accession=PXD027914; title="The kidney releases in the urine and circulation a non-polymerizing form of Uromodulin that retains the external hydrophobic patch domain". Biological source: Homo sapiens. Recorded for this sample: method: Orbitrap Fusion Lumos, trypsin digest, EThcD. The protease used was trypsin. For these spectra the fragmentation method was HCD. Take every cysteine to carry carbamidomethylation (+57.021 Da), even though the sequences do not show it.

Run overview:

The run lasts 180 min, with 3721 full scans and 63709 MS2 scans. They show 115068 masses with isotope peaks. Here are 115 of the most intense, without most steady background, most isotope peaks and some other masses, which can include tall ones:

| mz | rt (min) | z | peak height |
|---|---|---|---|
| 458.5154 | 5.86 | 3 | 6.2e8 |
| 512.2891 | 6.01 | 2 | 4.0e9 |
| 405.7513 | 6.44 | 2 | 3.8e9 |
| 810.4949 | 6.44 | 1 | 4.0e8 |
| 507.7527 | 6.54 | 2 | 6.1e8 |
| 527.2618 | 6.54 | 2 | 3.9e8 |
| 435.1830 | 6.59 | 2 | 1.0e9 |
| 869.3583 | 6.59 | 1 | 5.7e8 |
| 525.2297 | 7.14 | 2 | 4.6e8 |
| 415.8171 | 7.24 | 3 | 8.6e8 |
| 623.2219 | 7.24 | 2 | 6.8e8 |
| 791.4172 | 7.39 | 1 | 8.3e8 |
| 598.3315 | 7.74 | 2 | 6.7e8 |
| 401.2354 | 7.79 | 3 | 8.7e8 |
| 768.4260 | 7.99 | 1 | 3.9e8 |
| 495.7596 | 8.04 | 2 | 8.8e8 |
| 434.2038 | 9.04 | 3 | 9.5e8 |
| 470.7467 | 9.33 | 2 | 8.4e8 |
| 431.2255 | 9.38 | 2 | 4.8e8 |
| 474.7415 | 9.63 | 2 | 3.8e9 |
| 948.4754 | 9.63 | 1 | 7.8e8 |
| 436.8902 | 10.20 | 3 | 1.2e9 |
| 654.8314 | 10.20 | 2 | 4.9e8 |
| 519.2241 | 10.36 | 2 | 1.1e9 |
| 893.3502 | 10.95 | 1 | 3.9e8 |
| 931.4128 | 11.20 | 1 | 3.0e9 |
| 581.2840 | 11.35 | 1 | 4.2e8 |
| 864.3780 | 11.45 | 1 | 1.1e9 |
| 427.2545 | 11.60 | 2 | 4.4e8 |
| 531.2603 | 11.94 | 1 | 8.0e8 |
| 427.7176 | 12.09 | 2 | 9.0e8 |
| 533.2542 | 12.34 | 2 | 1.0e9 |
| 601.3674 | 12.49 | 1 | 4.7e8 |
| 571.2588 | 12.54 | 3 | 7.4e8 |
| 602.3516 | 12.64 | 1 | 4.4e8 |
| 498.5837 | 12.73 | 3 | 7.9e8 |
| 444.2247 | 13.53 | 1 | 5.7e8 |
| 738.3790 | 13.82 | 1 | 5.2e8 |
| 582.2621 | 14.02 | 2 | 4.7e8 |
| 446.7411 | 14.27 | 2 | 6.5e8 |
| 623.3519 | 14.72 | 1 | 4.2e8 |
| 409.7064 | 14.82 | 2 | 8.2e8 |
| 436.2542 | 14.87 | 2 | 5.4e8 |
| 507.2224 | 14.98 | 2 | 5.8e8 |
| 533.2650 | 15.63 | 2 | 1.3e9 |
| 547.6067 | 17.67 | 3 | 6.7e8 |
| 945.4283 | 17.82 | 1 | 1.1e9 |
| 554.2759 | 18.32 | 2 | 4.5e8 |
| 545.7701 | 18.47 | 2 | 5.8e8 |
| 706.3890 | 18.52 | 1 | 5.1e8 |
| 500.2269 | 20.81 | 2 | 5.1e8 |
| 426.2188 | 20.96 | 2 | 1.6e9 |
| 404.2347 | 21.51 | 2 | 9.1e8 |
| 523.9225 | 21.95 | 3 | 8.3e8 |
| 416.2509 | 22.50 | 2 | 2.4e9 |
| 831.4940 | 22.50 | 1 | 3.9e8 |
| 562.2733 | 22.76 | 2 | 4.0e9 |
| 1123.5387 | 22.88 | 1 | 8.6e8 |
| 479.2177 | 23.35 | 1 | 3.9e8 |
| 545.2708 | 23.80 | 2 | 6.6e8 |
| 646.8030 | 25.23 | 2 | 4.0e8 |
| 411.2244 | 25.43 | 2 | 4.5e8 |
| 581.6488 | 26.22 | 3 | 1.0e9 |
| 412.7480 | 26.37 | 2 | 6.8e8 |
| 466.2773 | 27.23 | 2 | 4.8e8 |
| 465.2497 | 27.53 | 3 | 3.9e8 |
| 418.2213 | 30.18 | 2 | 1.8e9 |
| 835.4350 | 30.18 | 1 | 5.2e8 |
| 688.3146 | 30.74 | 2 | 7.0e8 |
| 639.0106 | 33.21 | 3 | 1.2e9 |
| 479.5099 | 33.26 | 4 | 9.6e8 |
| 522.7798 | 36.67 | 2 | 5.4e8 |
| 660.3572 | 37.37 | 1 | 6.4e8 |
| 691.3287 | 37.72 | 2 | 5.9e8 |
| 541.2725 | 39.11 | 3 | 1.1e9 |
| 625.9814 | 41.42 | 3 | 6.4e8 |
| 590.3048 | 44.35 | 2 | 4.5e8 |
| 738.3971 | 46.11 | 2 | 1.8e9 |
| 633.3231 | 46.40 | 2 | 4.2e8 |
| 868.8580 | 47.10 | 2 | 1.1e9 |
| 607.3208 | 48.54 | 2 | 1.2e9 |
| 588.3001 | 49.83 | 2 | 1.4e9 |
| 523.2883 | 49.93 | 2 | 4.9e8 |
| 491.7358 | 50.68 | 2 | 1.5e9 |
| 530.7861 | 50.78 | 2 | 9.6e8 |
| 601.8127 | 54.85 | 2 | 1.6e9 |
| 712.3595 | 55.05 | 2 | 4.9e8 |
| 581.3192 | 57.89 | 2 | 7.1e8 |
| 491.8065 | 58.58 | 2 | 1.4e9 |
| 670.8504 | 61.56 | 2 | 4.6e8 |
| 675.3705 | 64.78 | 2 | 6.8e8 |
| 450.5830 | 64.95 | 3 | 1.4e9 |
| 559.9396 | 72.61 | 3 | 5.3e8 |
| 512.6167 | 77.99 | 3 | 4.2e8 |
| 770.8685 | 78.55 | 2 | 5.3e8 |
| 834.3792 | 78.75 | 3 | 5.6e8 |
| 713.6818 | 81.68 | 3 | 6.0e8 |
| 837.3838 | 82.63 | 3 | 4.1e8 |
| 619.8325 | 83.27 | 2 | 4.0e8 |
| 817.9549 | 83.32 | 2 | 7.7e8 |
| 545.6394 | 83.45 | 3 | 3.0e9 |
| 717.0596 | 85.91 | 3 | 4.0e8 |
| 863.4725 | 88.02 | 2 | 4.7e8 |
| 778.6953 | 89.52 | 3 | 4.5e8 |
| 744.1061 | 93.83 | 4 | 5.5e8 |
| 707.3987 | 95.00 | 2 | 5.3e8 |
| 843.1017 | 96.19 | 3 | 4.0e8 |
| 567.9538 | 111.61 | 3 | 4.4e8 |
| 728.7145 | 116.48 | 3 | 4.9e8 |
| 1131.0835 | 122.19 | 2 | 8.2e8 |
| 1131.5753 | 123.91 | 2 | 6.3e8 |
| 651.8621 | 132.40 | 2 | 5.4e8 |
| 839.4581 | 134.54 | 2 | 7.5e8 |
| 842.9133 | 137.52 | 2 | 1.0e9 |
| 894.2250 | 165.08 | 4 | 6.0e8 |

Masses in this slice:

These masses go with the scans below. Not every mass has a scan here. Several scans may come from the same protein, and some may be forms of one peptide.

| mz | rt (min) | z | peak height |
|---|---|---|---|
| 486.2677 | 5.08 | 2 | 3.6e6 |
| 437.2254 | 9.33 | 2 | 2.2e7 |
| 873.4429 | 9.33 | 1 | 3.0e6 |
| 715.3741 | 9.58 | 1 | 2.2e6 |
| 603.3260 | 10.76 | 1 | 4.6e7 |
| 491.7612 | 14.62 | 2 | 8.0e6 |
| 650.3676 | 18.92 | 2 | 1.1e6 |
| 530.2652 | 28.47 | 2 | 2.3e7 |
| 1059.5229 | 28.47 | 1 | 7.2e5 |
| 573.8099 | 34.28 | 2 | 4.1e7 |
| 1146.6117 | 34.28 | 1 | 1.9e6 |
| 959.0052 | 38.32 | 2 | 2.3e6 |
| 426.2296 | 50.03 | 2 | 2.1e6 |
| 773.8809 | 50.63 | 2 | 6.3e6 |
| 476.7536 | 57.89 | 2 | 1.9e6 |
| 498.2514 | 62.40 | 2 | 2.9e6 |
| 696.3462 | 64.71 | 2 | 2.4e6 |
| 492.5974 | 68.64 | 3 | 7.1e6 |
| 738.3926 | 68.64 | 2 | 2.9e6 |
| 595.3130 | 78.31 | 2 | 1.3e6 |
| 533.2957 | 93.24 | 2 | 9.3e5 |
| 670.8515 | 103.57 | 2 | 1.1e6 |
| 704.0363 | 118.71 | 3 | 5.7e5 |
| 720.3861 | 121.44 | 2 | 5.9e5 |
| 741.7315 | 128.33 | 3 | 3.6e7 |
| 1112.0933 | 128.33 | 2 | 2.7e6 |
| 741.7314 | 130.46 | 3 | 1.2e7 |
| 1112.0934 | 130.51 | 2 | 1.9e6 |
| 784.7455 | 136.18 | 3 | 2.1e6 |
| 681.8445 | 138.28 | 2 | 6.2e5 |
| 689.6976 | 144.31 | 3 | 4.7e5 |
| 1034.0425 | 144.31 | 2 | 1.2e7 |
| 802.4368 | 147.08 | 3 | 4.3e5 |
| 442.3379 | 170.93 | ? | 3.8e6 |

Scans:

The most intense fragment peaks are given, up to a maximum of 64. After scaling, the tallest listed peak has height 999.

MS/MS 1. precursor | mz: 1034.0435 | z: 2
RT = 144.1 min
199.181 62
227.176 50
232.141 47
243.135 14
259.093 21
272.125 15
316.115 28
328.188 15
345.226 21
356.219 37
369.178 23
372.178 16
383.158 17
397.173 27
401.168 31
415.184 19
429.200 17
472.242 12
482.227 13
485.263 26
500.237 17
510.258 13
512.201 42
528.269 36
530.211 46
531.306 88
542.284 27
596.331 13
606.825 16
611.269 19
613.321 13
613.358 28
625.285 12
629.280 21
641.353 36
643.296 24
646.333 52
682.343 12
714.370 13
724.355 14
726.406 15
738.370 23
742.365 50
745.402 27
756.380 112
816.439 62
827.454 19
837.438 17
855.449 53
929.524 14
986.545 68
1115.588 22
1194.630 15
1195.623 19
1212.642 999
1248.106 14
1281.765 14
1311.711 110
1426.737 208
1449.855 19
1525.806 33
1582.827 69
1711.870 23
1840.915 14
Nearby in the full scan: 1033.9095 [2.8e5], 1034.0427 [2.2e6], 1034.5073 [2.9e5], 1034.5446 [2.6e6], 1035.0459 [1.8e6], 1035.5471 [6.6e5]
Peak annotations: {"232.141": "y2", "345.226": "y3", "531.306": "y4", "646.333": "y5", "745.402": "y6", "816.439": "y7", "929.524": "y8", "986.545": "y9", "1115.588": "y10", "1212.642": "y11", "606.825": "y11^2+", "1311.711": "y12", "1426.737": "y13", "1525.806": "y14", "1582.827": "y15", "1711.870": "y16", "1840.915": "y17", "227.176": "b2", "356.219": "b3", "485.263": "b4", "542.284": "b5", "641.353": "b6", "756.380": "b7", "855.449": "b8", "1194.630": "y11-18", "1195.623": "y11-17", "738.370": "b7-18", "837.438": "b8-18", "199.181": "a2", "613.358": "a6", "827.454": "a8", "243.135": "internal-IE", "259.093": "internal-EE", "272.125": "internal-GVD", "316.115": "internal-EEG", "372.178": "internal-IEE", "401.168": "internal-EGVD", "415.184": "internal-EEGV", "429.200": "internal-IEEG"}
Plausible peptides:
1) LIEEGVDVPEGLAVDWIGR | almost certain
Protein: Pro-epidermal growth factor (EGF, P01133)

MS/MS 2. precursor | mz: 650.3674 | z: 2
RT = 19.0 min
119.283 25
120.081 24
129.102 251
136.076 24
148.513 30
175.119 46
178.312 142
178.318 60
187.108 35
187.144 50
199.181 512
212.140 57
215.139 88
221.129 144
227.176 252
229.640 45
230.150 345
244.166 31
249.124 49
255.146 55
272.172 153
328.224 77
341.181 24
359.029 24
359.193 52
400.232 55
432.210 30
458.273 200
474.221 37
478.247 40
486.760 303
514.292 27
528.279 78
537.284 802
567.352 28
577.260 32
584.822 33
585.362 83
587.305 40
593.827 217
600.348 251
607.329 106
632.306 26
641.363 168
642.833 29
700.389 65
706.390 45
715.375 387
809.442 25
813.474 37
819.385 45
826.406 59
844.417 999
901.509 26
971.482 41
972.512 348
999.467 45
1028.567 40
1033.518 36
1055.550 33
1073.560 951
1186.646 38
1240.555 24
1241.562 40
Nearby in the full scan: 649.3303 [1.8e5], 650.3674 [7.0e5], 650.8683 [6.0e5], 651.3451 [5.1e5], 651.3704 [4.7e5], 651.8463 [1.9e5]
Peak annotations: {"175.119": "y1", "272.172": "y2", "400.232": "y3", "600.348": "y5", "715.375": "y6", "844.417": "y7", "972.512": "y8", "486.760": "y8^2+", "1073.560": "y9", "537.284": "y9^2+", "1186.646": "y10", "593.827": "y10^2+", "227.176": "b2", "328.224": "b3", "585.362": "b5", "700.389": "b6", "813.474": "b7", "1028.567": "b9", "255.146": "y2-17", "826.406": "y7-18", "478.247": "y8-17^2+", "1055.550": "y9-18", "528.279": "y9-18^2+", "584.822": "y10-18^2+", "567.352": "b5-18", "199.181": "a2", "641.363": "prec-18^2+", "187.144": "internal-IT-28", "212.140": "internal-TK-18", "215.139": "internal-IT", "230.150": "internal-TK", "341.181": "internal-TKE-18", "359.193": "internal-TKE", "474.221": "internal-TKEN[Deamidated]"}
Plausible peptides:
1) IITKEN[Deamidated]ISQPR | almost certain
Protein: Pro-epidermal growth factor (EGF, P01133)

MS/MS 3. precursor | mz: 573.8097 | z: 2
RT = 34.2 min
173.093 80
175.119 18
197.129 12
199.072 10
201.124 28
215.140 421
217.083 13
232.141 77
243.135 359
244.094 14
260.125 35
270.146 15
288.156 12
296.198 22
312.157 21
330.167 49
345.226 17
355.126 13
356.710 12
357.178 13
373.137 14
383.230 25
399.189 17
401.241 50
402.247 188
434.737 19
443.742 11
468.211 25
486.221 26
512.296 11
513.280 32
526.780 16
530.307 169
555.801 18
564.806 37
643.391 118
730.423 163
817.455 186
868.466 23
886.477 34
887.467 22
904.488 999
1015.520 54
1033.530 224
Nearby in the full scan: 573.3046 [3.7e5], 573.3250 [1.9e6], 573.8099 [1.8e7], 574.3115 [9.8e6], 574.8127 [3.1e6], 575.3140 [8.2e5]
Peak annotations: {"175.119": "y1", "232.141": "y2", "345.226": "y3", "402.247": "y4", "530.307": "y5", "643.391": "y6", "730.423": "y7", "817.455": "y8", "904.488": "y9", "1033.530": "y10", "243.135": "b2", "330.167": "b3", "513.280": "y5-17", "356.710": "y7-18^2+", "886.477": "y9-18", "887.467": "y9-17", "443.742": "y9-18^2+", "1015.520": "y10-18", "312.157": "b3-18", "399.189": "b4-18", "486.221": "b5-18", "215.140": "a2", "564.806": "prec-18^2+", "199.072": "internal-ES-18", "201.124": "internal-SL", "217.083": "internal-ES", "270.146": "internal-SSL-18", "288.156": "internal-SSL"}
Plausible peptides:
1) IESSSLQGLGR | almost certain
Protein: Pro-epidermal growth factor (EGF, P01133)

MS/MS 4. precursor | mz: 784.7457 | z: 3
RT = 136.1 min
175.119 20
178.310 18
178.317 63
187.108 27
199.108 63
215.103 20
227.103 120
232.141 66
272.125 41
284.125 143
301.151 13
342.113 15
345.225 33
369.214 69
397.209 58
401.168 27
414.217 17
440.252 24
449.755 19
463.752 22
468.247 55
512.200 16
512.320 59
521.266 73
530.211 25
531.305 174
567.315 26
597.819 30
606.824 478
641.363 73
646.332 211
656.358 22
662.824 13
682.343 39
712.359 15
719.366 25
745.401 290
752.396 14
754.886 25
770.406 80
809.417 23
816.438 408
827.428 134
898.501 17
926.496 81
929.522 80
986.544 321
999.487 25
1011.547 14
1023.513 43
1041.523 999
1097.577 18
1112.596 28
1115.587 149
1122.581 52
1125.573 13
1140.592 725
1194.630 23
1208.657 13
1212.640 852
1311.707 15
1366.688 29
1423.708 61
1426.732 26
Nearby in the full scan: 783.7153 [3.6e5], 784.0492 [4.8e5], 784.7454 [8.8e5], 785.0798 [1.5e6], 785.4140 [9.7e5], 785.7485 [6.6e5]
Against scan 1, the neutral mass is about 285.14 Da heavier. The peaks in common include that scan's y7, y8, y9, y10, y11, y11^2+, y12 and y13. Shifted by that mass: scan 1's b2 to 512.320 (b4 here), b3 to 641.363 (b5 here), b4 to 770.406 (b6 here), b5 to 827.428 (b7 here), b6 to 926.496 (b8 here).
Peak annotations: {"175.119": "y1", "232.141": "y2", "345.225": "y3", "531.305": "y4", "646.332": "y5", "745.401": "y6", "816.438": "y7", "929.522": "y8", "986.544": "y9", "1115.587": "y10", "1212.640": "y11", "606.824": "y11^2+", "1311.707": "y12", "656.358": "y12^2+", "1426.732": "y13", "512.320": "b4", "641.363": "b5", "770.406": "b6", "827.428": "b7", "414.217": "b7^2+", "926.496": "b8", "463.752": "b8^2+", "1041.523": "b9", "521.266": "b9^2+", "1140.592": "b10", "1366.688": "b12", "1423.708": "b13", "712.359": "b13^2+", "1097.577": "y10-18", "1194.630": "y11-18", "597.819": "y11-18^2+", "754.886": "y14-17^2+", "752.396": "b6-18", "809.417": "b7-18", "1023.513": "b9-18", "1122.581": "b10-18", "898.501": "a8", "1112.596": "a10", "187.108": "internal-VD-28", "199.108": "internal-PE-28", "215.103": "internal-VD", "227.103": "internal-PE", "272.125": "internal-GVD", "284.125": "internal-PEG", "397.209": "internal-PEGL", "401.168": "internal-EGVD", "468.247": "internal-PEGLA", "567.315": "internal-PEGLAV"}
Plausible peptides:
1) ERLIEEGVDVPEGLAVDWIGR | almost certain
Protein: Pro-epidermal growth factor (EGF, P01133)

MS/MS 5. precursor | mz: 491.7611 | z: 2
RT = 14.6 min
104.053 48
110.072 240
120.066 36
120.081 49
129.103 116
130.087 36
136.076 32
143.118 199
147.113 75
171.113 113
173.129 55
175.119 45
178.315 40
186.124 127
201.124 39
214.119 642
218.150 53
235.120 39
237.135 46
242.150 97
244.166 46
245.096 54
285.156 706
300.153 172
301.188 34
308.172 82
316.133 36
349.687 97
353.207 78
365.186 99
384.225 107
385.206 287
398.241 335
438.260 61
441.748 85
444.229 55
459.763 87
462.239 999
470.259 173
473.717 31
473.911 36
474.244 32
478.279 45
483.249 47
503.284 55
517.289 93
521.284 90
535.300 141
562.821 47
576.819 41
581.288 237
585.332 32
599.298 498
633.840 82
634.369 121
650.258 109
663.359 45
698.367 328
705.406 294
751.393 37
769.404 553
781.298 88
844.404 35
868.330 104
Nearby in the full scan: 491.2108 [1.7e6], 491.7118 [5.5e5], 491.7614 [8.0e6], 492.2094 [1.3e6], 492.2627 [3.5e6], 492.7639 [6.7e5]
Peak annotations: {"147.113": "y1", "218.150": "y2", "365.186": "y3", "462.239": "y4", "599.298": "y5", "300.153": "y5^2+", "698.367": "y6", "349.687": "y6^2+", "769.404": "y7", "385.206": "y7^2+", "441.748": "y8^2+", "214.119": "b2", "285.156": "b3", "384.225": "b4", "521.284": "b5", "129.103": "y1-18", "130.087": "y1-17", "201.124": "y2-17", "301.188": "y3-64", "398.241": "y4-64", "444.229": "y4-18", "535.300": "y5-64", "634.369": "y6-64", "705.406": "y7-64", "353.207": "y7-64^2+", "186.124": "a2", "459.763": "prec-64^2+", "483.249": "prec-17^2+", "143.118": "internal-AV-28", "171.113": "internal-AV", "235.120": "internal-HP", "237.135": "internal-VH", "245.096": "internal-PM[Oxidation]", "308.172": "internal-AVH", "316.133": "internal-PM[Oxidation]A", "104.053": "Imm-M", "110.072": "Imm-H"}
Plausible peptides:
1) [Carbamyl]-GIAVHPM[Oxidation]AK | highly likely
Protein: Pro-epidermal growth factor (EGF, P01133)

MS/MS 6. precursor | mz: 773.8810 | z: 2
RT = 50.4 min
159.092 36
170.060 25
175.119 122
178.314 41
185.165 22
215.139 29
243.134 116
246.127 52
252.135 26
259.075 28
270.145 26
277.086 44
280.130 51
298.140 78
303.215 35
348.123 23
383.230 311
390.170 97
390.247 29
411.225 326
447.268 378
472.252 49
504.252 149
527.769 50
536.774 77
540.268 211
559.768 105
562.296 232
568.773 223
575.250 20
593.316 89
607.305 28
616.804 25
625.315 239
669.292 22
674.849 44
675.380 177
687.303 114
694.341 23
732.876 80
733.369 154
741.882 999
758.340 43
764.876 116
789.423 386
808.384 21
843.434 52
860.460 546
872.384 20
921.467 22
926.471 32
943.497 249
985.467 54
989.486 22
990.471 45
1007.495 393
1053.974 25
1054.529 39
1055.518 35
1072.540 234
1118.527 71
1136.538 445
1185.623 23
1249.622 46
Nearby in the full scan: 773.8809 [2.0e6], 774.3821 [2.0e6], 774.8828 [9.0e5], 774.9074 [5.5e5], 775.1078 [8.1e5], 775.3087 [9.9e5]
Peak annotations: {"175.119": "y1", "303.215": "y2", "390.247": "y3", "447.268": "y4", "562.296": "y5", "675.380": "y6", "789.423": "y7", "860.460": "y8", "1007.495": "y9", "504.252": "y9^2+", "1136.538": "y10", "568.773": "y10^2+", "1249.622": "y11", "625.315": "y11^2+", "674.849": "y12^2+", "298.140": "b3", "411.225": "b4", "540.268": "b5", "687.303": "b6", "758.340": "b7", "872.384": "b8", "985.467": "b9", "843.434": "y8-17", "943.497": "y9-64", "989.486": "y9-18", "990.471": "y9-17", "472.252": "y9-64^2+", "1072.540": "y10-64", "1118.527": "y10-18", "536.774": "y10-64^2+", "559.768": "y10-18^2+", "1185.623": "y11-64", "593.316": "y11-64^2+", "616.804": "y11-17^2+", "280.130": "b3-18", "669.292": "b6-18", "694.341": "b7-64", "808.384": "b8-64", "921.467": "b9-64", "270.145": "a3", "383.230": "a4", "741.882": "prec-64^2+", "764.876": "prec-18^2+", "215.139": "internal-IE-28", "243.134": "internal-IE", "259.075": "internal-EM[Oxidation]-18", "277.086": "internal-EM[Oxidation]", "348.123": "internal-EM[Oxidation]A", "390.170": "internal-IEM[Oxidation]"}
Plausible peptides:
1) [Gln->pyro-Glu]-QSVIEM[Oxidation]ANLDGSKR | almost certain
Protein: Pro-epidermal growth factor (EGF, P01133)

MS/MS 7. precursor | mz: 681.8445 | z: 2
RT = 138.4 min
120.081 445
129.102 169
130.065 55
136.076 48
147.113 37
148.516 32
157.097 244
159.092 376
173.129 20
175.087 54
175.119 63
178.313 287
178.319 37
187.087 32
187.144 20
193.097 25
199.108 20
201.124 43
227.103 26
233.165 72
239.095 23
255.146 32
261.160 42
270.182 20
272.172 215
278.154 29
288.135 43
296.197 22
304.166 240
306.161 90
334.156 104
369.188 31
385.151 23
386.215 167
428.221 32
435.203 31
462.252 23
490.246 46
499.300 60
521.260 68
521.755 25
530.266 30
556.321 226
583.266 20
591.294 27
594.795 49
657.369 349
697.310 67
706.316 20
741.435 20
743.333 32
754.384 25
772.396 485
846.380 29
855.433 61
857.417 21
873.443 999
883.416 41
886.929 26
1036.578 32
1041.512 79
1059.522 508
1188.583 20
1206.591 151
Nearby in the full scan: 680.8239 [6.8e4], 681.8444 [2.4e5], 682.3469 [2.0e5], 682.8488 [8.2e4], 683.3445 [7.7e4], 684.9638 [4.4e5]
Peak annotations: {"175.119": "y1", "272.172": "y2", "386.215": "y3", "499.300": "y4", "556.321": "y5", "657.369": "y6", "772.396": "y7", "873.443": "y8", "1059.522": "y9", "530.266": "y9^2+", "1206.591": "y10", "157.097": "b1", "304.166": "b2", "490.246": "b3", "591.294": "b4", "706.316": "b5", "255.146": "y2-17", "369.188": "y3-17", "754.384": "y7-18", "855.433": "y8-18", "428.221": "y8-18^2+", "1041.512": "y9-18", "521.260": "y9-18^2+", "521.755": "y9-17^2+", "594.795": "y10-18^2+", "846.380": "b7-18", "129.102": "a1", "462.252": "a3", "288.135": "internal-WT", "306.161": "internal-FW-28", "334.156": "internal-FW", "435.203": "internal-FWT", "120.081": "Imm-F", "159.092": "Imm-W"}
Plausible peptides:
1) [Carbamyl]-LFWTDTGINPR | highly likely
Protein: Pro-epidermal growth factor (EGF, P01133)

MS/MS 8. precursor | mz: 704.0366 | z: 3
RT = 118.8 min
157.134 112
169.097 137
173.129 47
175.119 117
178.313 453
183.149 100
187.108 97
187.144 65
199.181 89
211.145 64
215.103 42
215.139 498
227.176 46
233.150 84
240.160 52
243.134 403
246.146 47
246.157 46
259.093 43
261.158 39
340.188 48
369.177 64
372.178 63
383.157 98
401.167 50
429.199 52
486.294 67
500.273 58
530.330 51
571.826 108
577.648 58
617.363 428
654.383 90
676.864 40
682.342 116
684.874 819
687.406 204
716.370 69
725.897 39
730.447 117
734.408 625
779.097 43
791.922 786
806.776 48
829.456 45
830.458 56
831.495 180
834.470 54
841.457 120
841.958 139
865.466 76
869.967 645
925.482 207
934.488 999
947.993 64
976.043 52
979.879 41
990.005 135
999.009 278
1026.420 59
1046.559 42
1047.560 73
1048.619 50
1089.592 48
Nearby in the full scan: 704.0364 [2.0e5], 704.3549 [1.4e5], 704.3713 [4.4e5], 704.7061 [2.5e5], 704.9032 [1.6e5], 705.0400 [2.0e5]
Peak annotations: {"175.119": "y1", "687.406": "y5", "571.826": "y10^2+", "684.874": "y12^2+", "734.408": "y13^2+", "791.922": "y14^2+", "841.457": "y15^2+", "869.967": "y16^2+", "934.488": "y17^2+", "999.009": "y18^2+", "243.134": "b2", "372.178": "b3", "429.199": "b4", "725.897": "y13-17^2+", "925.482": "y17-18^2+", "990.005": "y18-18^2+", "215.139": "a2", "187.108": "internal-VD-28", "215.103": "internal-VD", "259.093": "internal-EE", "401.167": "internal-EGVD", "841.958": "y15^2+ M+1"}
Plausible peptides:
1) IEEGVDVPEGLAVDWIGRR | almost certain
Protein: Pro-epidermal growth factor (EGF, P01133)

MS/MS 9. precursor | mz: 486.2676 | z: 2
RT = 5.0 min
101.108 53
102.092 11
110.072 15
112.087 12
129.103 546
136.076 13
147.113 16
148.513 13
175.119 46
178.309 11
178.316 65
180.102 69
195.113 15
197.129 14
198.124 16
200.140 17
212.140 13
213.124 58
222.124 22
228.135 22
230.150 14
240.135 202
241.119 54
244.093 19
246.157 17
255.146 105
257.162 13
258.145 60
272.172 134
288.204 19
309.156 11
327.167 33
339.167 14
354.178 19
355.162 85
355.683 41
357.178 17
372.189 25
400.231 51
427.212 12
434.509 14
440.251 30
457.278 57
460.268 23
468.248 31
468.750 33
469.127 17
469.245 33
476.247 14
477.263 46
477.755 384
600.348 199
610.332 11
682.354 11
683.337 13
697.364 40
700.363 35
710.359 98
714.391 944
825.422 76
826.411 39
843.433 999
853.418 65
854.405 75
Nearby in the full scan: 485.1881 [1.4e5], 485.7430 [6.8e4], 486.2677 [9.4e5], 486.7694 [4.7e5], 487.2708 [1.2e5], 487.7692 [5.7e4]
Compared with scan 2, this peptide measures about 328.20 Da lighter. Recurring here: that scan's y1, y2, y3 and y5. Shifted by that mass: that scan's b6 to 372.189 (b3 here), b9 to 700.363 (b6 here).
Peak annotations: {"175.119": "y1", "272.172": "y2", "400.231": "y3", "600.348": "y5", "714.391": "y6", "843.433": "y7", "258.145": "b2", "372.189": "b3", "700.363": "b6", "255.146": "y2-17", "697.364": "y6-17", "825.422": "y7-18", "826.411": "y7-17", "240.135": "b2-18", "241.119": "b2-17", "354.178": "b3-18", "355.162": "b3-17", "468.248": "b4-17", "682.354": "b6-18", "683.337": "b6-17", "101.108": "a1", "230.150": "a2", "477.263": "prec-18^2+", "477.755": "prec-17^2+", "200.140": "internal-NI-28", "228.135": "internal-NI", "244.093": "internal-EN", "339.167": "internal-ENI-18", "357.178": "internal-ENI", "112.087": "Imm-R-17"}
Plausible peptides:
1) KENISQPR | almost certain
Protein: Pro-epidermal growth factor (EGF, P01133)

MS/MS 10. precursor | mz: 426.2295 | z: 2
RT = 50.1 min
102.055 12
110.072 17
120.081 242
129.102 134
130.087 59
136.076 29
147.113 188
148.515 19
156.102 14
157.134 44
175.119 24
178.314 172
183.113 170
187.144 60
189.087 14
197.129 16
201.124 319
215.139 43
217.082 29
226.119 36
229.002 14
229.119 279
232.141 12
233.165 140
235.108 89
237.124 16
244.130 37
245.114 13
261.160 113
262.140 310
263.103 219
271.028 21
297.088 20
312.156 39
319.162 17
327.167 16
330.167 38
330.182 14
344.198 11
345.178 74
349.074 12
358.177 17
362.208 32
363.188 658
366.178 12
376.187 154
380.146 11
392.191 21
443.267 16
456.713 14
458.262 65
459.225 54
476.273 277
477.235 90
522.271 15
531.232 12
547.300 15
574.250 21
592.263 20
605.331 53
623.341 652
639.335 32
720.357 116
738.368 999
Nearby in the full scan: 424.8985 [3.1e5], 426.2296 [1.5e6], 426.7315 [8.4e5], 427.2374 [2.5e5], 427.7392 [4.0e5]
Peak annotations: {"147.113": "y1", "262.140": "y2", "363.188": "y3", "476.273": "y4", "623.341": "y5", "738.368": "y6", "229.119": "b2", "376.187": "b3", "129.102": "y1-18", "130.087": "y1-17", "244.130": "y2-18", "245.114": "y2-17", "345.178": "y3-18", "458.262": "y4-18", "605.331": "y5-18", "720.357": "y6-18", "358.177": "b3-18", "201.124": "a2", "187.144": "internal-LT-28", "189.087": "internal-TD-28", "197.129": "internal-LT-18", "215.139": "internal-LT", "217.082": "internal-TD", "233.165": "internal-FL-28", "235.108": "internal-DF-28", "261.160": "internal-FL", "263.103": "internal-DF", "312.156": "internal-LTD-18", "330.167": "internal-LTD", "344.198": "internal-FLT-18", "362.208": "internal-FLT", "477.235": "internal-DFLT", "120.081": "Imm-F"}
Plausible peptides:
1) IDFLTDK | almost certain
Protein: Pro-epidermal growth factor (EGF, P01133)

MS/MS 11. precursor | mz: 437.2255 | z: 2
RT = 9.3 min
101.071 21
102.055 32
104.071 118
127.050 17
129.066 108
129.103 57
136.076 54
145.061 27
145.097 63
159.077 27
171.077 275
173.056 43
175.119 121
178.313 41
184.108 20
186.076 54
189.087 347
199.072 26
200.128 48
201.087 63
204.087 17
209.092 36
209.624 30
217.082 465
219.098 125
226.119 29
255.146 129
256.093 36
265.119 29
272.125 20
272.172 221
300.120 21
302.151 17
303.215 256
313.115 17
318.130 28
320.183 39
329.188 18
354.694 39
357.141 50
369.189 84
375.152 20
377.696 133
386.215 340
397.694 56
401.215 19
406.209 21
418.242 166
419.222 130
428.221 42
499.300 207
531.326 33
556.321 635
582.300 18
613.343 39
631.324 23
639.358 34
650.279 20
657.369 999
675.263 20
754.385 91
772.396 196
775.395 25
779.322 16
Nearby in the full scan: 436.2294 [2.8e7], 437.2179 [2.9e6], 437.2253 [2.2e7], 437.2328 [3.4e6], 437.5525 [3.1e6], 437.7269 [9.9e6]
Compared with scan 7, the neutral mass is about 489.24 Da lighter. Shared peaks include that scan's y1, y2, y3, y4, y5, y6 and y7. Moved by the same mass: scan 7's b5 to 217.082 (b2 here).
Peak annotations: {"175.119": "y1", "272.172": "y2", "386.215": "y3", "499.300": "y4", "556.321": "y5", "657.369": "y6", "329.188": "y6^2+", "772.396": "y7", "217.082": "b2", "318.130": "b3", "375.152": "b4", "255.146": "y2-17", "369.189": "y3-17", "639.358": "y6-18", "320.183": "y6-18^2+", "754.385": "y7-18", "377.696": "y7-18^2+", "199.072": "b2-18", "300.120": "b3-18", "357.141": "b4-18", "189.087": "a2", "428.221": "prec-18^2+", "159.077": "internal-TG"}
Plausible peptides:
1) TDTGINPR | almost certain
Protein: Pro-epidermal growth factor (EGF, P01133)

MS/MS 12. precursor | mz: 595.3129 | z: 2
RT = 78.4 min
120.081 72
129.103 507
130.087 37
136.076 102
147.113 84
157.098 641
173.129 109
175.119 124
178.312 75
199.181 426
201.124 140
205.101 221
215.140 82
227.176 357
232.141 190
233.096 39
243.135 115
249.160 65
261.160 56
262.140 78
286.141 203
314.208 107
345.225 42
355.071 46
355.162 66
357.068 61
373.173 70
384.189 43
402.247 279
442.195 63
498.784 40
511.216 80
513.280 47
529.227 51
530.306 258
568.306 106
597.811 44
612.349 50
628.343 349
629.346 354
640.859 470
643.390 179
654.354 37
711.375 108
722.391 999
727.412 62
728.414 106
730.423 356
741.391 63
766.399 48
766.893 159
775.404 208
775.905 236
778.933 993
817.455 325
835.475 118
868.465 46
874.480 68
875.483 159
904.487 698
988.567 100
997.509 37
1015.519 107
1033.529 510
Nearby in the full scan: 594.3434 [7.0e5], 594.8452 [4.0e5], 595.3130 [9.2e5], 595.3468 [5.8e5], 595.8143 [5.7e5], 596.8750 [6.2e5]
Against scan 3, this peptide measures about 43.01 Da heavier. Shared peaks include scan 3's y3, y4, y5, y6, y7, y8, y9 and y10. Moved by the same mass: that scan's b2 to 286.141, b3 to 373.173.
Peak annotations: {"175.119": "y1", "232.141": "y2", "345.225": "y3", "402.247": "y4", "530.306": "y5", "643.390": "y6", "730.423": "y7", "817.455": "y8", "904.487": "y9", "1033.529": "y10", "157.098": "b1", "286.141": "b2", "373.173": "b3", "513.280": "y5-17", "355.162": "b3-18", "442.195": "b4-18", "529.227": "b5-18", "129.103": "a1"}
Plausible peptides:
1) [Carbamyl]-IESSSLQGLGR | highly likely
Protein: Pro-epidermal growth factor (EGF, P01133)

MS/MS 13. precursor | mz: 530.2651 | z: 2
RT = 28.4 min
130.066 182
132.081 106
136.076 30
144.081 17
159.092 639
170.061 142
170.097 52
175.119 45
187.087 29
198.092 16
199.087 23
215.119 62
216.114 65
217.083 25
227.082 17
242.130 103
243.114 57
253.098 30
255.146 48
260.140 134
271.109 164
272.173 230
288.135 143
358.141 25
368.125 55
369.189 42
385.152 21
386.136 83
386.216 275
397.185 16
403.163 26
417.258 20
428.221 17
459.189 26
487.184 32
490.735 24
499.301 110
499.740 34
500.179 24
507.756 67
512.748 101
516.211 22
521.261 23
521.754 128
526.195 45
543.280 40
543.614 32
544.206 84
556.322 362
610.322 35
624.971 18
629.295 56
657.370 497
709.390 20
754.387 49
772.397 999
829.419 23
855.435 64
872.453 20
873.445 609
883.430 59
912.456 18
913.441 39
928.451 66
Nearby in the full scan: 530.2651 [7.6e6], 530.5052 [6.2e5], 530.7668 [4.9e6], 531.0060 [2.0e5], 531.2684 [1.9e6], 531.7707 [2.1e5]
Compared with scan 11, the neutral mass is about 186.08 Da heavier. Recurring here: that scan's y1, y2, y3, y4, y5, y6 and y7. Shifted by that mass: that scan's b2 to 403.163 (b3 here).
Peak annotations: {"175.119": "y1", "272.173": "y2", "386.216": "y3", "499.301": "y4", "556.322": "y5", "657.370": "y6", "772.397": "y7", "873.445": "y8", "288.135": "b2", "403.163": "b3", "255.146": "y2-17", "369.189": "y3-17", "754.387": "y7-18", "855.435": "y8-18", "428.221": "y8-18^2+", "385.152": "b3-18", "260.140": "a2", "521.261": "prec-18^2+", "521.754": "prec-17^2+", "217.083": "internal-TD", "159.092": "Imm-W"}
Plausible peptides:
1) WTDTGINPR | almost certain
Protein: Pro-epidermal growth factor (EGF, P01133)

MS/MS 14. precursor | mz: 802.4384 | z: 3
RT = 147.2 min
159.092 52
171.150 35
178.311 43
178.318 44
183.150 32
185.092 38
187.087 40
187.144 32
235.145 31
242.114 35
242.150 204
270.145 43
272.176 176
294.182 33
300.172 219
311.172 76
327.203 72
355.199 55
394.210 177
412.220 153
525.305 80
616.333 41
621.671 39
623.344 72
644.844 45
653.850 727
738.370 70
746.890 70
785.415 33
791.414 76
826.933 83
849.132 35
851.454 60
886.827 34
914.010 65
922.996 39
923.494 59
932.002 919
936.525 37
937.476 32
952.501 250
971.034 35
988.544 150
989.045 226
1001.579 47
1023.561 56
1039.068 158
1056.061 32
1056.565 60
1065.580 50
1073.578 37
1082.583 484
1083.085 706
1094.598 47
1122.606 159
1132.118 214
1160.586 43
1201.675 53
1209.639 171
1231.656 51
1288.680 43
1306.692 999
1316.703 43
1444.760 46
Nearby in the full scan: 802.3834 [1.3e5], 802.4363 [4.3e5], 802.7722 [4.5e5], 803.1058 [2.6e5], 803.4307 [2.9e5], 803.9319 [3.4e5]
Peak annotations: {"623.344": "y5", "738.370": "y6", "851.454": "y7", "952.501": "y8", "1065.580": "y9", "1122.606": "y10", "1209.639": "y11", "1306.692": "y12", "653.850": "y12^2+", "746.890": "y13^2+", "1288.680": "y12-18", "644.844": "y12-18^2+", "242.114": "internal-PSG", "355.199": "internal-PSGI", "159.092": "Imm-W"}
Plausible peptides:
1) LVIASSDLIWPSGITIDFLTDK at M+1 | highly likely
Protein: Pro-epidermal growth factor (EGF, P01133)

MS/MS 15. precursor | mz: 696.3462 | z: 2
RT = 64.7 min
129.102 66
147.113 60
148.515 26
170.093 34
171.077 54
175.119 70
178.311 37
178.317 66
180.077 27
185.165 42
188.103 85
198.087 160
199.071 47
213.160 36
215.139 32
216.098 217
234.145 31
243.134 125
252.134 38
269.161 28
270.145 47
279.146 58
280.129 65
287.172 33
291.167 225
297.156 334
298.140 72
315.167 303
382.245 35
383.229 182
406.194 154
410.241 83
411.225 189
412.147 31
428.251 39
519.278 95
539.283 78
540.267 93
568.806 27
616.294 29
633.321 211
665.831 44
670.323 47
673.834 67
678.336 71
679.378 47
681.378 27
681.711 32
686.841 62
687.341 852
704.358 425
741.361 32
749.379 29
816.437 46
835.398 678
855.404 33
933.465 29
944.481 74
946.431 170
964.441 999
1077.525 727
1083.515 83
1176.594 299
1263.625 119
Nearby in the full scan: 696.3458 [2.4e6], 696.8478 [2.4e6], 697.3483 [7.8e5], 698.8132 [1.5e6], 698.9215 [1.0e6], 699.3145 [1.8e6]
Peak annotations: {"147.113": "y1", "234.145": "y2", "291.167": "y3", "406.194": "y4", "519.278": "y5", "633.321": "y6", "704.358": "y7", "835.398": "y8", "964.441": "y9", "1077.525": "y10", "1176.594": "y11", "1263.625": "y12", "216.098": "b2", "315.167": "b3", "428.251": "b4", "129.102": "y1-18", "616.294": "y6-17", "946.431": "y9-18", "198.087": "b2-18", "199.071": "b2-17", "297.156": "b3-18", "298.140": "b3-17", "410.241": "b4-18", "411.225": "b4-17", "539.283": "b5-18", "540.267": "b5-17", "670.323": "b6-18", "741.361": "b7-18", "855.404": "b8-18", "1083.515": "b10-18", "188.103": "a2", "287.172": "a3", "687.341": "prec-18^2+", "185.165": "internal-VI-28", "213.160": "internal-VI", "215.139": "internal-IE-28", "243.134": "internal-IE"}
Plausible peptides:
1) QSVIEMANLDGSK | almost certain
Protein: Pro-epidermal growth factor (EGF, P01133)

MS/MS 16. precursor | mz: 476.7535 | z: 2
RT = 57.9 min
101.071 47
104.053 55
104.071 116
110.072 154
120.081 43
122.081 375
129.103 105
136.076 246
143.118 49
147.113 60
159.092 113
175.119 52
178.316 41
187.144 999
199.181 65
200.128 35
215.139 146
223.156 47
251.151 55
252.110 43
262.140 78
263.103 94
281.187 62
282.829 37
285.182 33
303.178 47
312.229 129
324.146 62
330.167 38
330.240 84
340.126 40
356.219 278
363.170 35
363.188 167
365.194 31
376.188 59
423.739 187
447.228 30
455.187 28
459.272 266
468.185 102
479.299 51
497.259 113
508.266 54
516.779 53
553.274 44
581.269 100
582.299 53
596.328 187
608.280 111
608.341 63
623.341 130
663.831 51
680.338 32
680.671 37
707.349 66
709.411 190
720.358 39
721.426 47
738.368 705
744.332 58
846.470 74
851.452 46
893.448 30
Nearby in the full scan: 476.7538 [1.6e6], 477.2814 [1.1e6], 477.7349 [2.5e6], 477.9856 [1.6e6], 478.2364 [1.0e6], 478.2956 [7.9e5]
Compared with scan 10, the neutral mass is about 101.05 Da heavier. The peaks in common include scan 10's y1, y2, y3, y5 and y6. Moved by the same mass: scan 10's b2 to 330.167 (b3 here).
Peak annotations: {"147.113": "y1", "262.140": "y2", "363.188": "y3", "623.341": "y5", "738.368": "y6", "851.452": "y7", "215.139": "b2", "330.167": "b3", "129.103": "y1-18", "720.358": "y6-18", "187.144": "a2", "376.188": "internal-IDF", "120.081": "Imm-F"}
Plausible peptides:
1) TIDFLTDK | almost certain
Protein: Pro-epidermal growth factor (EGF, P01133)

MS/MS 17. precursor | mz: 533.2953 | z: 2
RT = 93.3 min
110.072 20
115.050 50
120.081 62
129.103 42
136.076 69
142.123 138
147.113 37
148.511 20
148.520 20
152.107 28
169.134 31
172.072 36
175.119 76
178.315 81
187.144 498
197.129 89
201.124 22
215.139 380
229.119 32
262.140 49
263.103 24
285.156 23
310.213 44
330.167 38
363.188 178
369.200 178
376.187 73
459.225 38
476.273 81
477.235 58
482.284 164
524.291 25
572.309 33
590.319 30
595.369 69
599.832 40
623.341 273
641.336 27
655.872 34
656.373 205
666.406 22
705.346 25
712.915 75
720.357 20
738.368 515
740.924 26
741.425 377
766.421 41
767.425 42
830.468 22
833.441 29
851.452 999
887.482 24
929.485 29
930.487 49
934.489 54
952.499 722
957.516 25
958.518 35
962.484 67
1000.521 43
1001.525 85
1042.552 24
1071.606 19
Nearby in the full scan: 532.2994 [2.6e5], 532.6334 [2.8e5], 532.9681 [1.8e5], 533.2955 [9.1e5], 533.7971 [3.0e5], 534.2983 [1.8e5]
Relative to scan 16, this peptide measures about 113.08 Da heavier. Shared peaks include scan 16's y1, y2, y3, y5, y6 and y7.
Peak annotations: {"147.113": "y1", "262.140": "y2", "363.188": "y3", "476.273": "y4", "623.341": "y5", "738.368": "y6", "851.452": "y7", "952.499": "y8", "215.139": "b2", "590.319": "b5", "129.103": "y1-18", "720.357": "y6-18", "833.441": "y7-18", "934.489": "y8-18", "197.129": "b2-18", "310.213": "b3-18", "572.309": "b5-18", "187.144": "a2", "524.291": "prec-18^2+", "201.124": "internal-ID-28", "229.119": "internal-ID", "263.103": "internal-DF", "330.167": "internal-TID", "376.187": "internal-IDF", "477.235": "internal-TIDF", "120.081": "Imm-F"}
Plausible peptides:
1) ITIDFLTDK | almost certain
Protein: Pro-epidermal growth factor (EGF, P01133)

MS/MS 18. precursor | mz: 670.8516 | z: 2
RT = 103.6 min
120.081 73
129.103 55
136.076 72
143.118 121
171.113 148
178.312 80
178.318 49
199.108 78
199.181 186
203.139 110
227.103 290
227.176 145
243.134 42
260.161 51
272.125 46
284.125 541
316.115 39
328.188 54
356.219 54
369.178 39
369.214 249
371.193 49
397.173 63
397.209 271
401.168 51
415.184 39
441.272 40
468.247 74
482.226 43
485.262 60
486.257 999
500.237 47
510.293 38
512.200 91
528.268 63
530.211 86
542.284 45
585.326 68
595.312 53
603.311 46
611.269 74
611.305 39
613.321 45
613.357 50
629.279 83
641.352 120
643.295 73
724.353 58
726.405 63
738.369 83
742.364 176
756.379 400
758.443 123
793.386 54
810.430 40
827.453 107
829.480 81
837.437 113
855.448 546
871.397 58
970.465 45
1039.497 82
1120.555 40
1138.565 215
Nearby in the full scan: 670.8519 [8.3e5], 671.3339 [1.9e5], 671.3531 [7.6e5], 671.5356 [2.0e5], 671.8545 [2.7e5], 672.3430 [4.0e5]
Against scan 1, the neutral mass is about 726.38 Da lighter. The peaks in common include that scan's b2, b3, b4, b5, b6, b7 and b8. Shifted by that mass: scan 1's y8 to 203.139 (y2 here), y9 to 260.161 (y3 here), y11 to 486.257 (y5 here), y12 to 585.326 (y6 here).
Peak annotations: {"203.139": "y2", "260.161": "y3", "486.257": "y5", "585.326": "y6", "227.176": "b2", "356.219": "b3", "485.262": "b4", "542.284": "b5", "641.352": "b6", "756.379": "b7", "855.448": "b8", "1138.565": "b11", "371.193": "y4-18", "468.247": "y5-18", "738.369": "b7-18", "837.437": "b8-18", "1120.555": "b11-18", "199.181": "a2", "613.357": "a6", "827.453": "a8", "143.118": "internal-GL-28", "171.113": "internal-GL", "199.108": "internal-PE-28", "227.103": "internal-PE", "243.134": "internal-IE", "272.125": "internal-GVD", "284.125": "internal-PEG", "316.115": "internal-EEG", "397.209": "internal-PEGL", "401.168": "internal-EGVD", "415.184": "internal-EEGV"}
Plausible peptides:
1) LIEEGVDVPEGLA | almost certain
Protein: Pro-epidermal growth factor (EGF, P01133)

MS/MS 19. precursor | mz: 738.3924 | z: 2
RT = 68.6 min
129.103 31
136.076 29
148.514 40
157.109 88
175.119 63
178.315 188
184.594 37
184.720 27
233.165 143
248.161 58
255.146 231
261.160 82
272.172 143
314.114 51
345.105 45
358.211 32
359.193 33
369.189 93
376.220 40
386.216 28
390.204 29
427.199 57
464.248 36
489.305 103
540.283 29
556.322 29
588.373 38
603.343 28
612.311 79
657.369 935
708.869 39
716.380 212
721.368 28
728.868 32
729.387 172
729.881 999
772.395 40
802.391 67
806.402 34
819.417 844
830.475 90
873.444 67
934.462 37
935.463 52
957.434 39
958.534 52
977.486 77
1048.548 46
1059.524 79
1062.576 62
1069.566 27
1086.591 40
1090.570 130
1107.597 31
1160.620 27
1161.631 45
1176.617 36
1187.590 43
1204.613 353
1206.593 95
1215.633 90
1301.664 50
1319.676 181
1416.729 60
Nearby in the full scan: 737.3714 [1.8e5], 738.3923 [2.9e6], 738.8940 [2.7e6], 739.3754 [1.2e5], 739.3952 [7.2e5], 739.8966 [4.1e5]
Compared with scan 13, this peptide measures about 416.25 Da heavier. Shared peaks include scan 13's y1, y2, y3, y5, y6, y7 and y8. Moved by the same mass: scan 13's b3 to 819.417 (b6 here).
Peak annotations: {"175.119": "y1", "272.172": "y2", "386.216": "y3", "556.322": "y5", "657.369": "y6", "772.395": "y7", "873.444": "y8", "1059.524": "y9", "1206.593": "y10", "1319.676": "y11", "603.343": "b4", "819.417": "b6", "977.486": "b8", "1090.570": "b9", "1204.613": "b10", "1301.664": "b11", "157.109": "y1-18", "255.146": "y2-17", "369.189": "y3-17", "802.391": "b6-17", "1187.590": "b10-17", "1062.576": "a9", "1176.617": "a10", "729.387": "prec-18^2+", "729.881": "prec-17^2+", "233.165": "internal-LF-28", "261.160": "internal-LF"}
Plausible peptides:
1) RLFWTDTGINPR | almost certain
Protein: Pro-epidermal growth factor (EGF, P01133)

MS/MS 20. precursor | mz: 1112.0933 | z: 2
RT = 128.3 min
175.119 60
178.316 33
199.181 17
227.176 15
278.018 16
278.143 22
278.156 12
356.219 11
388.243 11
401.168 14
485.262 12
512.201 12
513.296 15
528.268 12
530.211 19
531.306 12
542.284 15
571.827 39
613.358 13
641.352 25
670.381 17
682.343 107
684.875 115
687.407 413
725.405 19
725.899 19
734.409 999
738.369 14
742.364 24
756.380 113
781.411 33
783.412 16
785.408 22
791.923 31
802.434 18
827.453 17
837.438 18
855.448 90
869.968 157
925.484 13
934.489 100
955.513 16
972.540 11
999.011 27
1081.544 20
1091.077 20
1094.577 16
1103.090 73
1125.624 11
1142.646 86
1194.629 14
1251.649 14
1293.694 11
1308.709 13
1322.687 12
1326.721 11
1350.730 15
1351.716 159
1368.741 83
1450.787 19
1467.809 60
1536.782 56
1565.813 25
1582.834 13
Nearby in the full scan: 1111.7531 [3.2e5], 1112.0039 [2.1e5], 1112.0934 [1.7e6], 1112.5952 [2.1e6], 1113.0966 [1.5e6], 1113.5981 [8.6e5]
Compared with scan 8, this peptide measures about 113.08 Da heavier. The peaks in common include that scan's y5, y10^2+, y12^2+, y13^2+, y14^2+, y16^2+, y17^2+ and y18^2+. Shifted by that mass: scan 8's b2 to 356.219 (b3 here), b3 to 485.262 (b4 here), b4 to 542.284 (b5 here).
Peak annotations: {"175.119": "y1", "388.243": "y3", "687.407": "y5", "802.434": "y6", "972.540": "y8", "1142.646": "y10", "571.827": "y10^2+", "1368.741": "y12", "684.875": "y12^2+", "1467.809": "y13", "734.409": "y13^2+", "1582.834": "y14", "791.923": "y14^2+", "869.968": "y16^2+", "934.489": "y17^2+", "999.011": "y18^2+", "227.176": "b2", "356.219": "b3", "485.262": "b4", "542.284": "b5", "641.352": "b6", "756.380": "b7", "855.448": "b8", "1081.544": "b10", "1251.649": "b12", "1322.687": "b13", "1536.782": "b15", "670.381": "y5-17", "785.408": "y6-17", "955.513": "y8-17", "1125.624": "y10-17", "1350.730": "y12-18", "1351.716": "y12-17", "1450.787": "y13-17", "725.405": "y13-18^2+", "725.899": "y13-17^2+", "1565.813": "y14-17", "783.412": "y14-17^2+", "925.484": "y17-18^2+", "738.369": "b7-18", "837.438": "b8-18", "199.181": "a2", "613.358": "a6", "827.453": "a8", "1103.090": "prec-18^2+", "401.168": "internal-EGVD", "513.296": "internal-WIGR"}
Plausible peptides:
1) LIEEGVDVPEGLAVDWIGRR | almost certain
Protein: Pro-epidermal growth factor (EGF, P01133)

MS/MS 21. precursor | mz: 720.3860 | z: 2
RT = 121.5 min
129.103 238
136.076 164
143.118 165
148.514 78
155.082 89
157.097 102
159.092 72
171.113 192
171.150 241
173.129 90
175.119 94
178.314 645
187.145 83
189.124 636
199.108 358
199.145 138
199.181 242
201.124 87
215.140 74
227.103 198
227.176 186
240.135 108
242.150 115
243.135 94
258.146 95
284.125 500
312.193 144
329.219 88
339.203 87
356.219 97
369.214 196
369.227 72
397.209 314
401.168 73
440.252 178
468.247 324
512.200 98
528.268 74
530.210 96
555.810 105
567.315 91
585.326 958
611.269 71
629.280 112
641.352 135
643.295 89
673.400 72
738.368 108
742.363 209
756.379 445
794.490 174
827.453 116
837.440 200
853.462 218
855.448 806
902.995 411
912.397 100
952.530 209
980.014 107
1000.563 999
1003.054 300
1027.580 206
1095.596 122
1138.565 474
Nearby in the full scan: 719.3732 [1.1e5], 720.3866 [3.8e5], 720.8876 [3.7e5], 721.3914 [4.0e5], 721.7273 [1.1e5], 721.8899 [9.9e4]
Against scan 18, the neutral mass is about 99.07 Da heavier. The peaks in common include that scan's b2, b3, b6, b7, b8 and b11. Shifted by that mass: scan 18's y5 to 585.326 (y6 here).
Peak annotations: {"189.124": "y2", "585.326": "y6", "227.176": "b2", "356.219": "b3", "641.352": "b6", "756.379": "b7", "855.448": "b8", "1138.565": "b11", "171.113": "y2-18", "567.315": "y6-18", "738.368": "b7-18", "837.440": "b8-18", "199.181": "a2", "827.453": "a8", "242.150": "internal-GLA", "284.125": "internal-PEG", "397.209": "internal-PEGL", "401.168": "internal-EGVD", "468.247": "internal-PEGLA"}
Plausible peptides:
1) LIEEGVDVPEGLAV | almost certain
Protein: Pro-epidermal growth factor (EGF, P01133)

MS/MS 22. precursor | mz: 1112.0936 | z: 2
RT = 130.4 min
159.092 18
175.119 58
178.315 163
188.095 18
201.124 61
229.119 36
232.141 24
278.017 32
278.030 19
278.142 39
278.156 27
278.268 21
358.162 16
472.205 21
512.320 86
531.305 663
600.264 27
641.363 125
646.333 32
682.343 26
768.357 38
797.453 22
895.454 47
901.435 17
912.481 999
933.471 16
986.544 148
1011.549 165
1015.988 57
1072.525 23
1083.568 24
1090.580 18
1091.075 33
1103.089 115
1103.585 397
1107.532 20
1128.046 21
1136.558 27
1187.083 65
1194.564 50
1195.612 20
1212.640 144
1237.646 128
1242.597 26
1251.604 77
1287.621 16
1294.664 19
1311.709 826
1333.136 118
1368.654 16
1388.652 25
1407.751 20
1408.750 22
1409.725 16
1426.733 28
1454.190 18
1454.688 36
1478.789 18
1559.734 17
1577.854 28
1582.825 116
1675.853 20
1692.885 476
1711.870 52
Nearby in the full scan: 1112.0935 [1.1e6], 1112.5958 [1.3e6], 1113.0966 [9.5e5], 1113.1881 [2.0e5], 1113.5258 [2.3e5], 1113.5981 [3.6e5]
Against scan 4, the neutral mass is about 129.04 Da lighter. The peaks in common include that scan's y1, y2, y4, y5, y9, y11, y12 and y13. Shifted by that mass: that scan's b5 to 512.320 (b4 here), b6 to 641.363 (b5 here), b8 to 797.453 (b7 here), b9 to 912.481 (b8 here), b10 to 1011.549 (b9 here).
Peak annotations: {"175.119": "y1", "232.141": "y2", "531.305": "y4", "646.333": "y5", "986.544": "y9", "1212.640": "y11", "1311.709": "y12", "1426.733": "y13", "1582.825": "y15", "1711.870": "y16", "512.320": "b4", "641.363": "b5", "797.453": "b7", "912.481": "b8", "1011.549": "b9", "1237.646": "b11", "1294.664": "b12", "1407.751": "b13", "1478.789": "b14", "1577.854": "b15", "1692.885": "b16", "1195.612": "y11-17", "895.454": "b8-17", "1675.853": "b16-17", "1103.089": "prec-18^2+", "1103.585": "prec-17^2+", "159.092": "Imm-W", "1408.750": "b13 M+1"}
Plausible peptides:
1) RLIEEGVDVPEGLAVDWIGR | almost certain
Protein: Pro-epidermal growth factor (EGF, P01133)

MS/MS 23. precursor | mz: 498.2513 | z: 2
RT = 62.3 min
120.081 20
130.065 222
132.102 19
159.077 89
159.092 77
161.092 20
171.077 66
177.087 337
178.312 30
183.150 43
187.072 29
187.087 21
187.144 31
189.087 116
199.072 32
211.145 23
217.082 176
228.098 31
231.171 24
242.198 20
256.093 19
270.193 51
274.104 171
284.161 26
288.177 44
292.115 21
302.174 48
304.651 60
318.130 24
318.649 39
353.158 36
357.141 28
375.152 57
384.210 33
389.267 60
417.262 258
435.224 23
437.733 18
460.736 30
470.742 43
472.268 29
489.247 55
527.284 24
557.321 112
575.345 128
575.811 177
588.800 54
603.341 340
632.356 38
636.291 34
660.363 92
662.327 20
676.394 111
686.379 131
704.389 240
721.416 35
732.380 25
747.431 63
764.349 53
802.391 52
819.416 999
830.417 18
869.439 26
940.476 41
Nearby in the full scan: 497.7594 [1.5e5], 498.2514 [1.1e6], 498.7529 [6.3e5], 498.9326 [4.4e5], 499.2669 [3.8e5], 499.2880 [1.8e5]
Relative to scan 19, this peptide measures about 480.28 Da lighter. The peaks in common include that scan's b4 and b6. Moved by the same mass: scan 19's y6 to 177.087 (y2 here), y7 to 292.115 (y3 here).
Peak annotations: {"177.087": "y2", "292.115": "y3", "270.193": "b2", "417.262": "b3", "603.341": "b4", "302.174": "b4^2+", "704.389": "b5", "819.416": "b6", "460.736": "b7^2+", "159.077": "y2-18", "274.104": "y3-18", "375.152": "y4-18", "686.379": "b5-18", "802.391": "b6-17", "242.198": "a2", "389.267": "a3", "575.345": "a4", "676.394": "a5", "489.247": "prec-18^2+", "189.087": "internal-TD-28", "199.072": "internal-TD-18", "217.082": "internal-TD", "318.130": "internal-TDT", "120.081": "Imm-F", "159.092": "Imm-W"}
Plausible peptides:
1) RLFWTDTG | almost certain
Protein: Pro-epidermal growth factor (EGF, P01133)

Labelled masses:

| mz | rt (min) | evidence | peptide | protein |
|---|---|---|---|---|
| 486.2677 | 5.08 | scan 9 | KENISQPR | EGF |
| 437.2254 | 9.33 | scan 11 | TDTGINPR | EGF |
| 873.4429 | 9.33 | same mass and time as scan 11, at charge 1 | TDTGINPR | EGF |
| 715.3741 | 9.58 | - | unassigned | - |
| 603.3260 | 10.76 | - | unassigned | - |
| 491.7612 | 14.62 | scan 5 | [Carbamyl]-GIAVHPM[Oxidation]AK | EGF |
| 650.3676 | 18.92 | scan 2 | IITKEN[Deamidated]ISQPR | EGF |
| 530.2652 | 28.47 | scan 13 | WTDTGINPR | EGF |
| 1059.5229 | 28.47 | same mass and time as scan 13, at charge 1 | WTDTGINPR | EGF |
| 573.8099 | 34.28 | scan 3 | IESSSLQGLGR | EGF |
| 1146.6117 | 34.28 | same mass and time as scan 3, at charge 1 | IESSSLQGLGR | EGF |
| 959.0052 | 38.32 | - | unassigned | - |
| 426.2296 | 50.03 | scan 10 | IDFLTDK | EGF |
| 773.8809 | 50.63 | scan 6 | [Gln->pyro-Glu]-QSVIEM[Oxidation]ANLDGSKR | EGF |
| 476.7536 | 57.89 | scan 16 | TIDFLTDK | EGF |
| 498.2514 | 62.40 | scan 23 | RLFWTDTG | EGF |
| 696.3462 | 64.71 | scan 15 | QSVIEMANLDGSK | EGF |
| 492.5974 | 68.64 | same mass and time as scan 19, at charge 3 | RLFWTDTGINPR | EGF |
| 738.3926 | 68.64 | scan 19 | RLFWTDTGINPR | EGF |
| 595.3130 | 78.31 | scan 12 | [Carbamyl]-IESSSLQGLGR | EGF |
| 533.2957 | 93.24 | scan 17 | ITIDFLTDK | EGF |
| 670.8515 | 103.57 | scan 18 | LIEEGVDVPEGLA | EGF |
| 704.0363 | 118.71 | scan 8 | IEEGVDVPEGLAVDWIGRR | EGF |
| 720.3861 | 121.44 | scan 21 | LIEEGVDVPEGLAV | EGF |
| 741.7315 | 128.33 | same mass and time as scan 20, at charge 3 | LIEEGVDVPEGLAVDWIGRR | EGF |
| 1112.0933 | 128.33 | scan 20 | LIEEGVDVPEGLAVDWIGRR | EGF |
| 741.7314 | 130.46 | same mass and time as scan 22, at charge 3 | RLIEEGVDVPEGLAVDWIGR | EGF |
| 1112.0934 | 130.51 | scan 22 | RLIEEGVDVPEGLAVDWIGR | EGF |
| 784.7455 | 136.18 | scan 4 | ERLIEEGVDVPEGLAVDWIGR | EGF |
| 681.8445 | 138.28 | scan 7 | [Carbamyl]-LFWTDTGINPR | EGF |
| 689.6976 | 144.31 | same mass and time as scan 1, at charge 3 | LIEEGVDVPEGLAVDWIGR | EGF |
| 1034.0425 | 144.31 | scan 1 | LIEEGVDVPEGLAVDWIGR | EGF |
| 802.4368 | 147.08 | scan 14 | LVIASSDLIWPSGITIDFLTDK at M+1 | EGF |
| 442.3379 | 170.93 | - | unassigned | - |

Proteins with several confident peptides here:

- Scans 1, 2, 3, 4, 5, 6, 7, 8, 9, 10, 11, 12, 13, 14, 15, 16, 17, 18, 19, 20, 21, 22 and 23: 22 peptides of Pro-epidermal growth factor (EGF, P01133). These scans cover residues 547-568, 591-655 and 663-676 of its 1207 residues.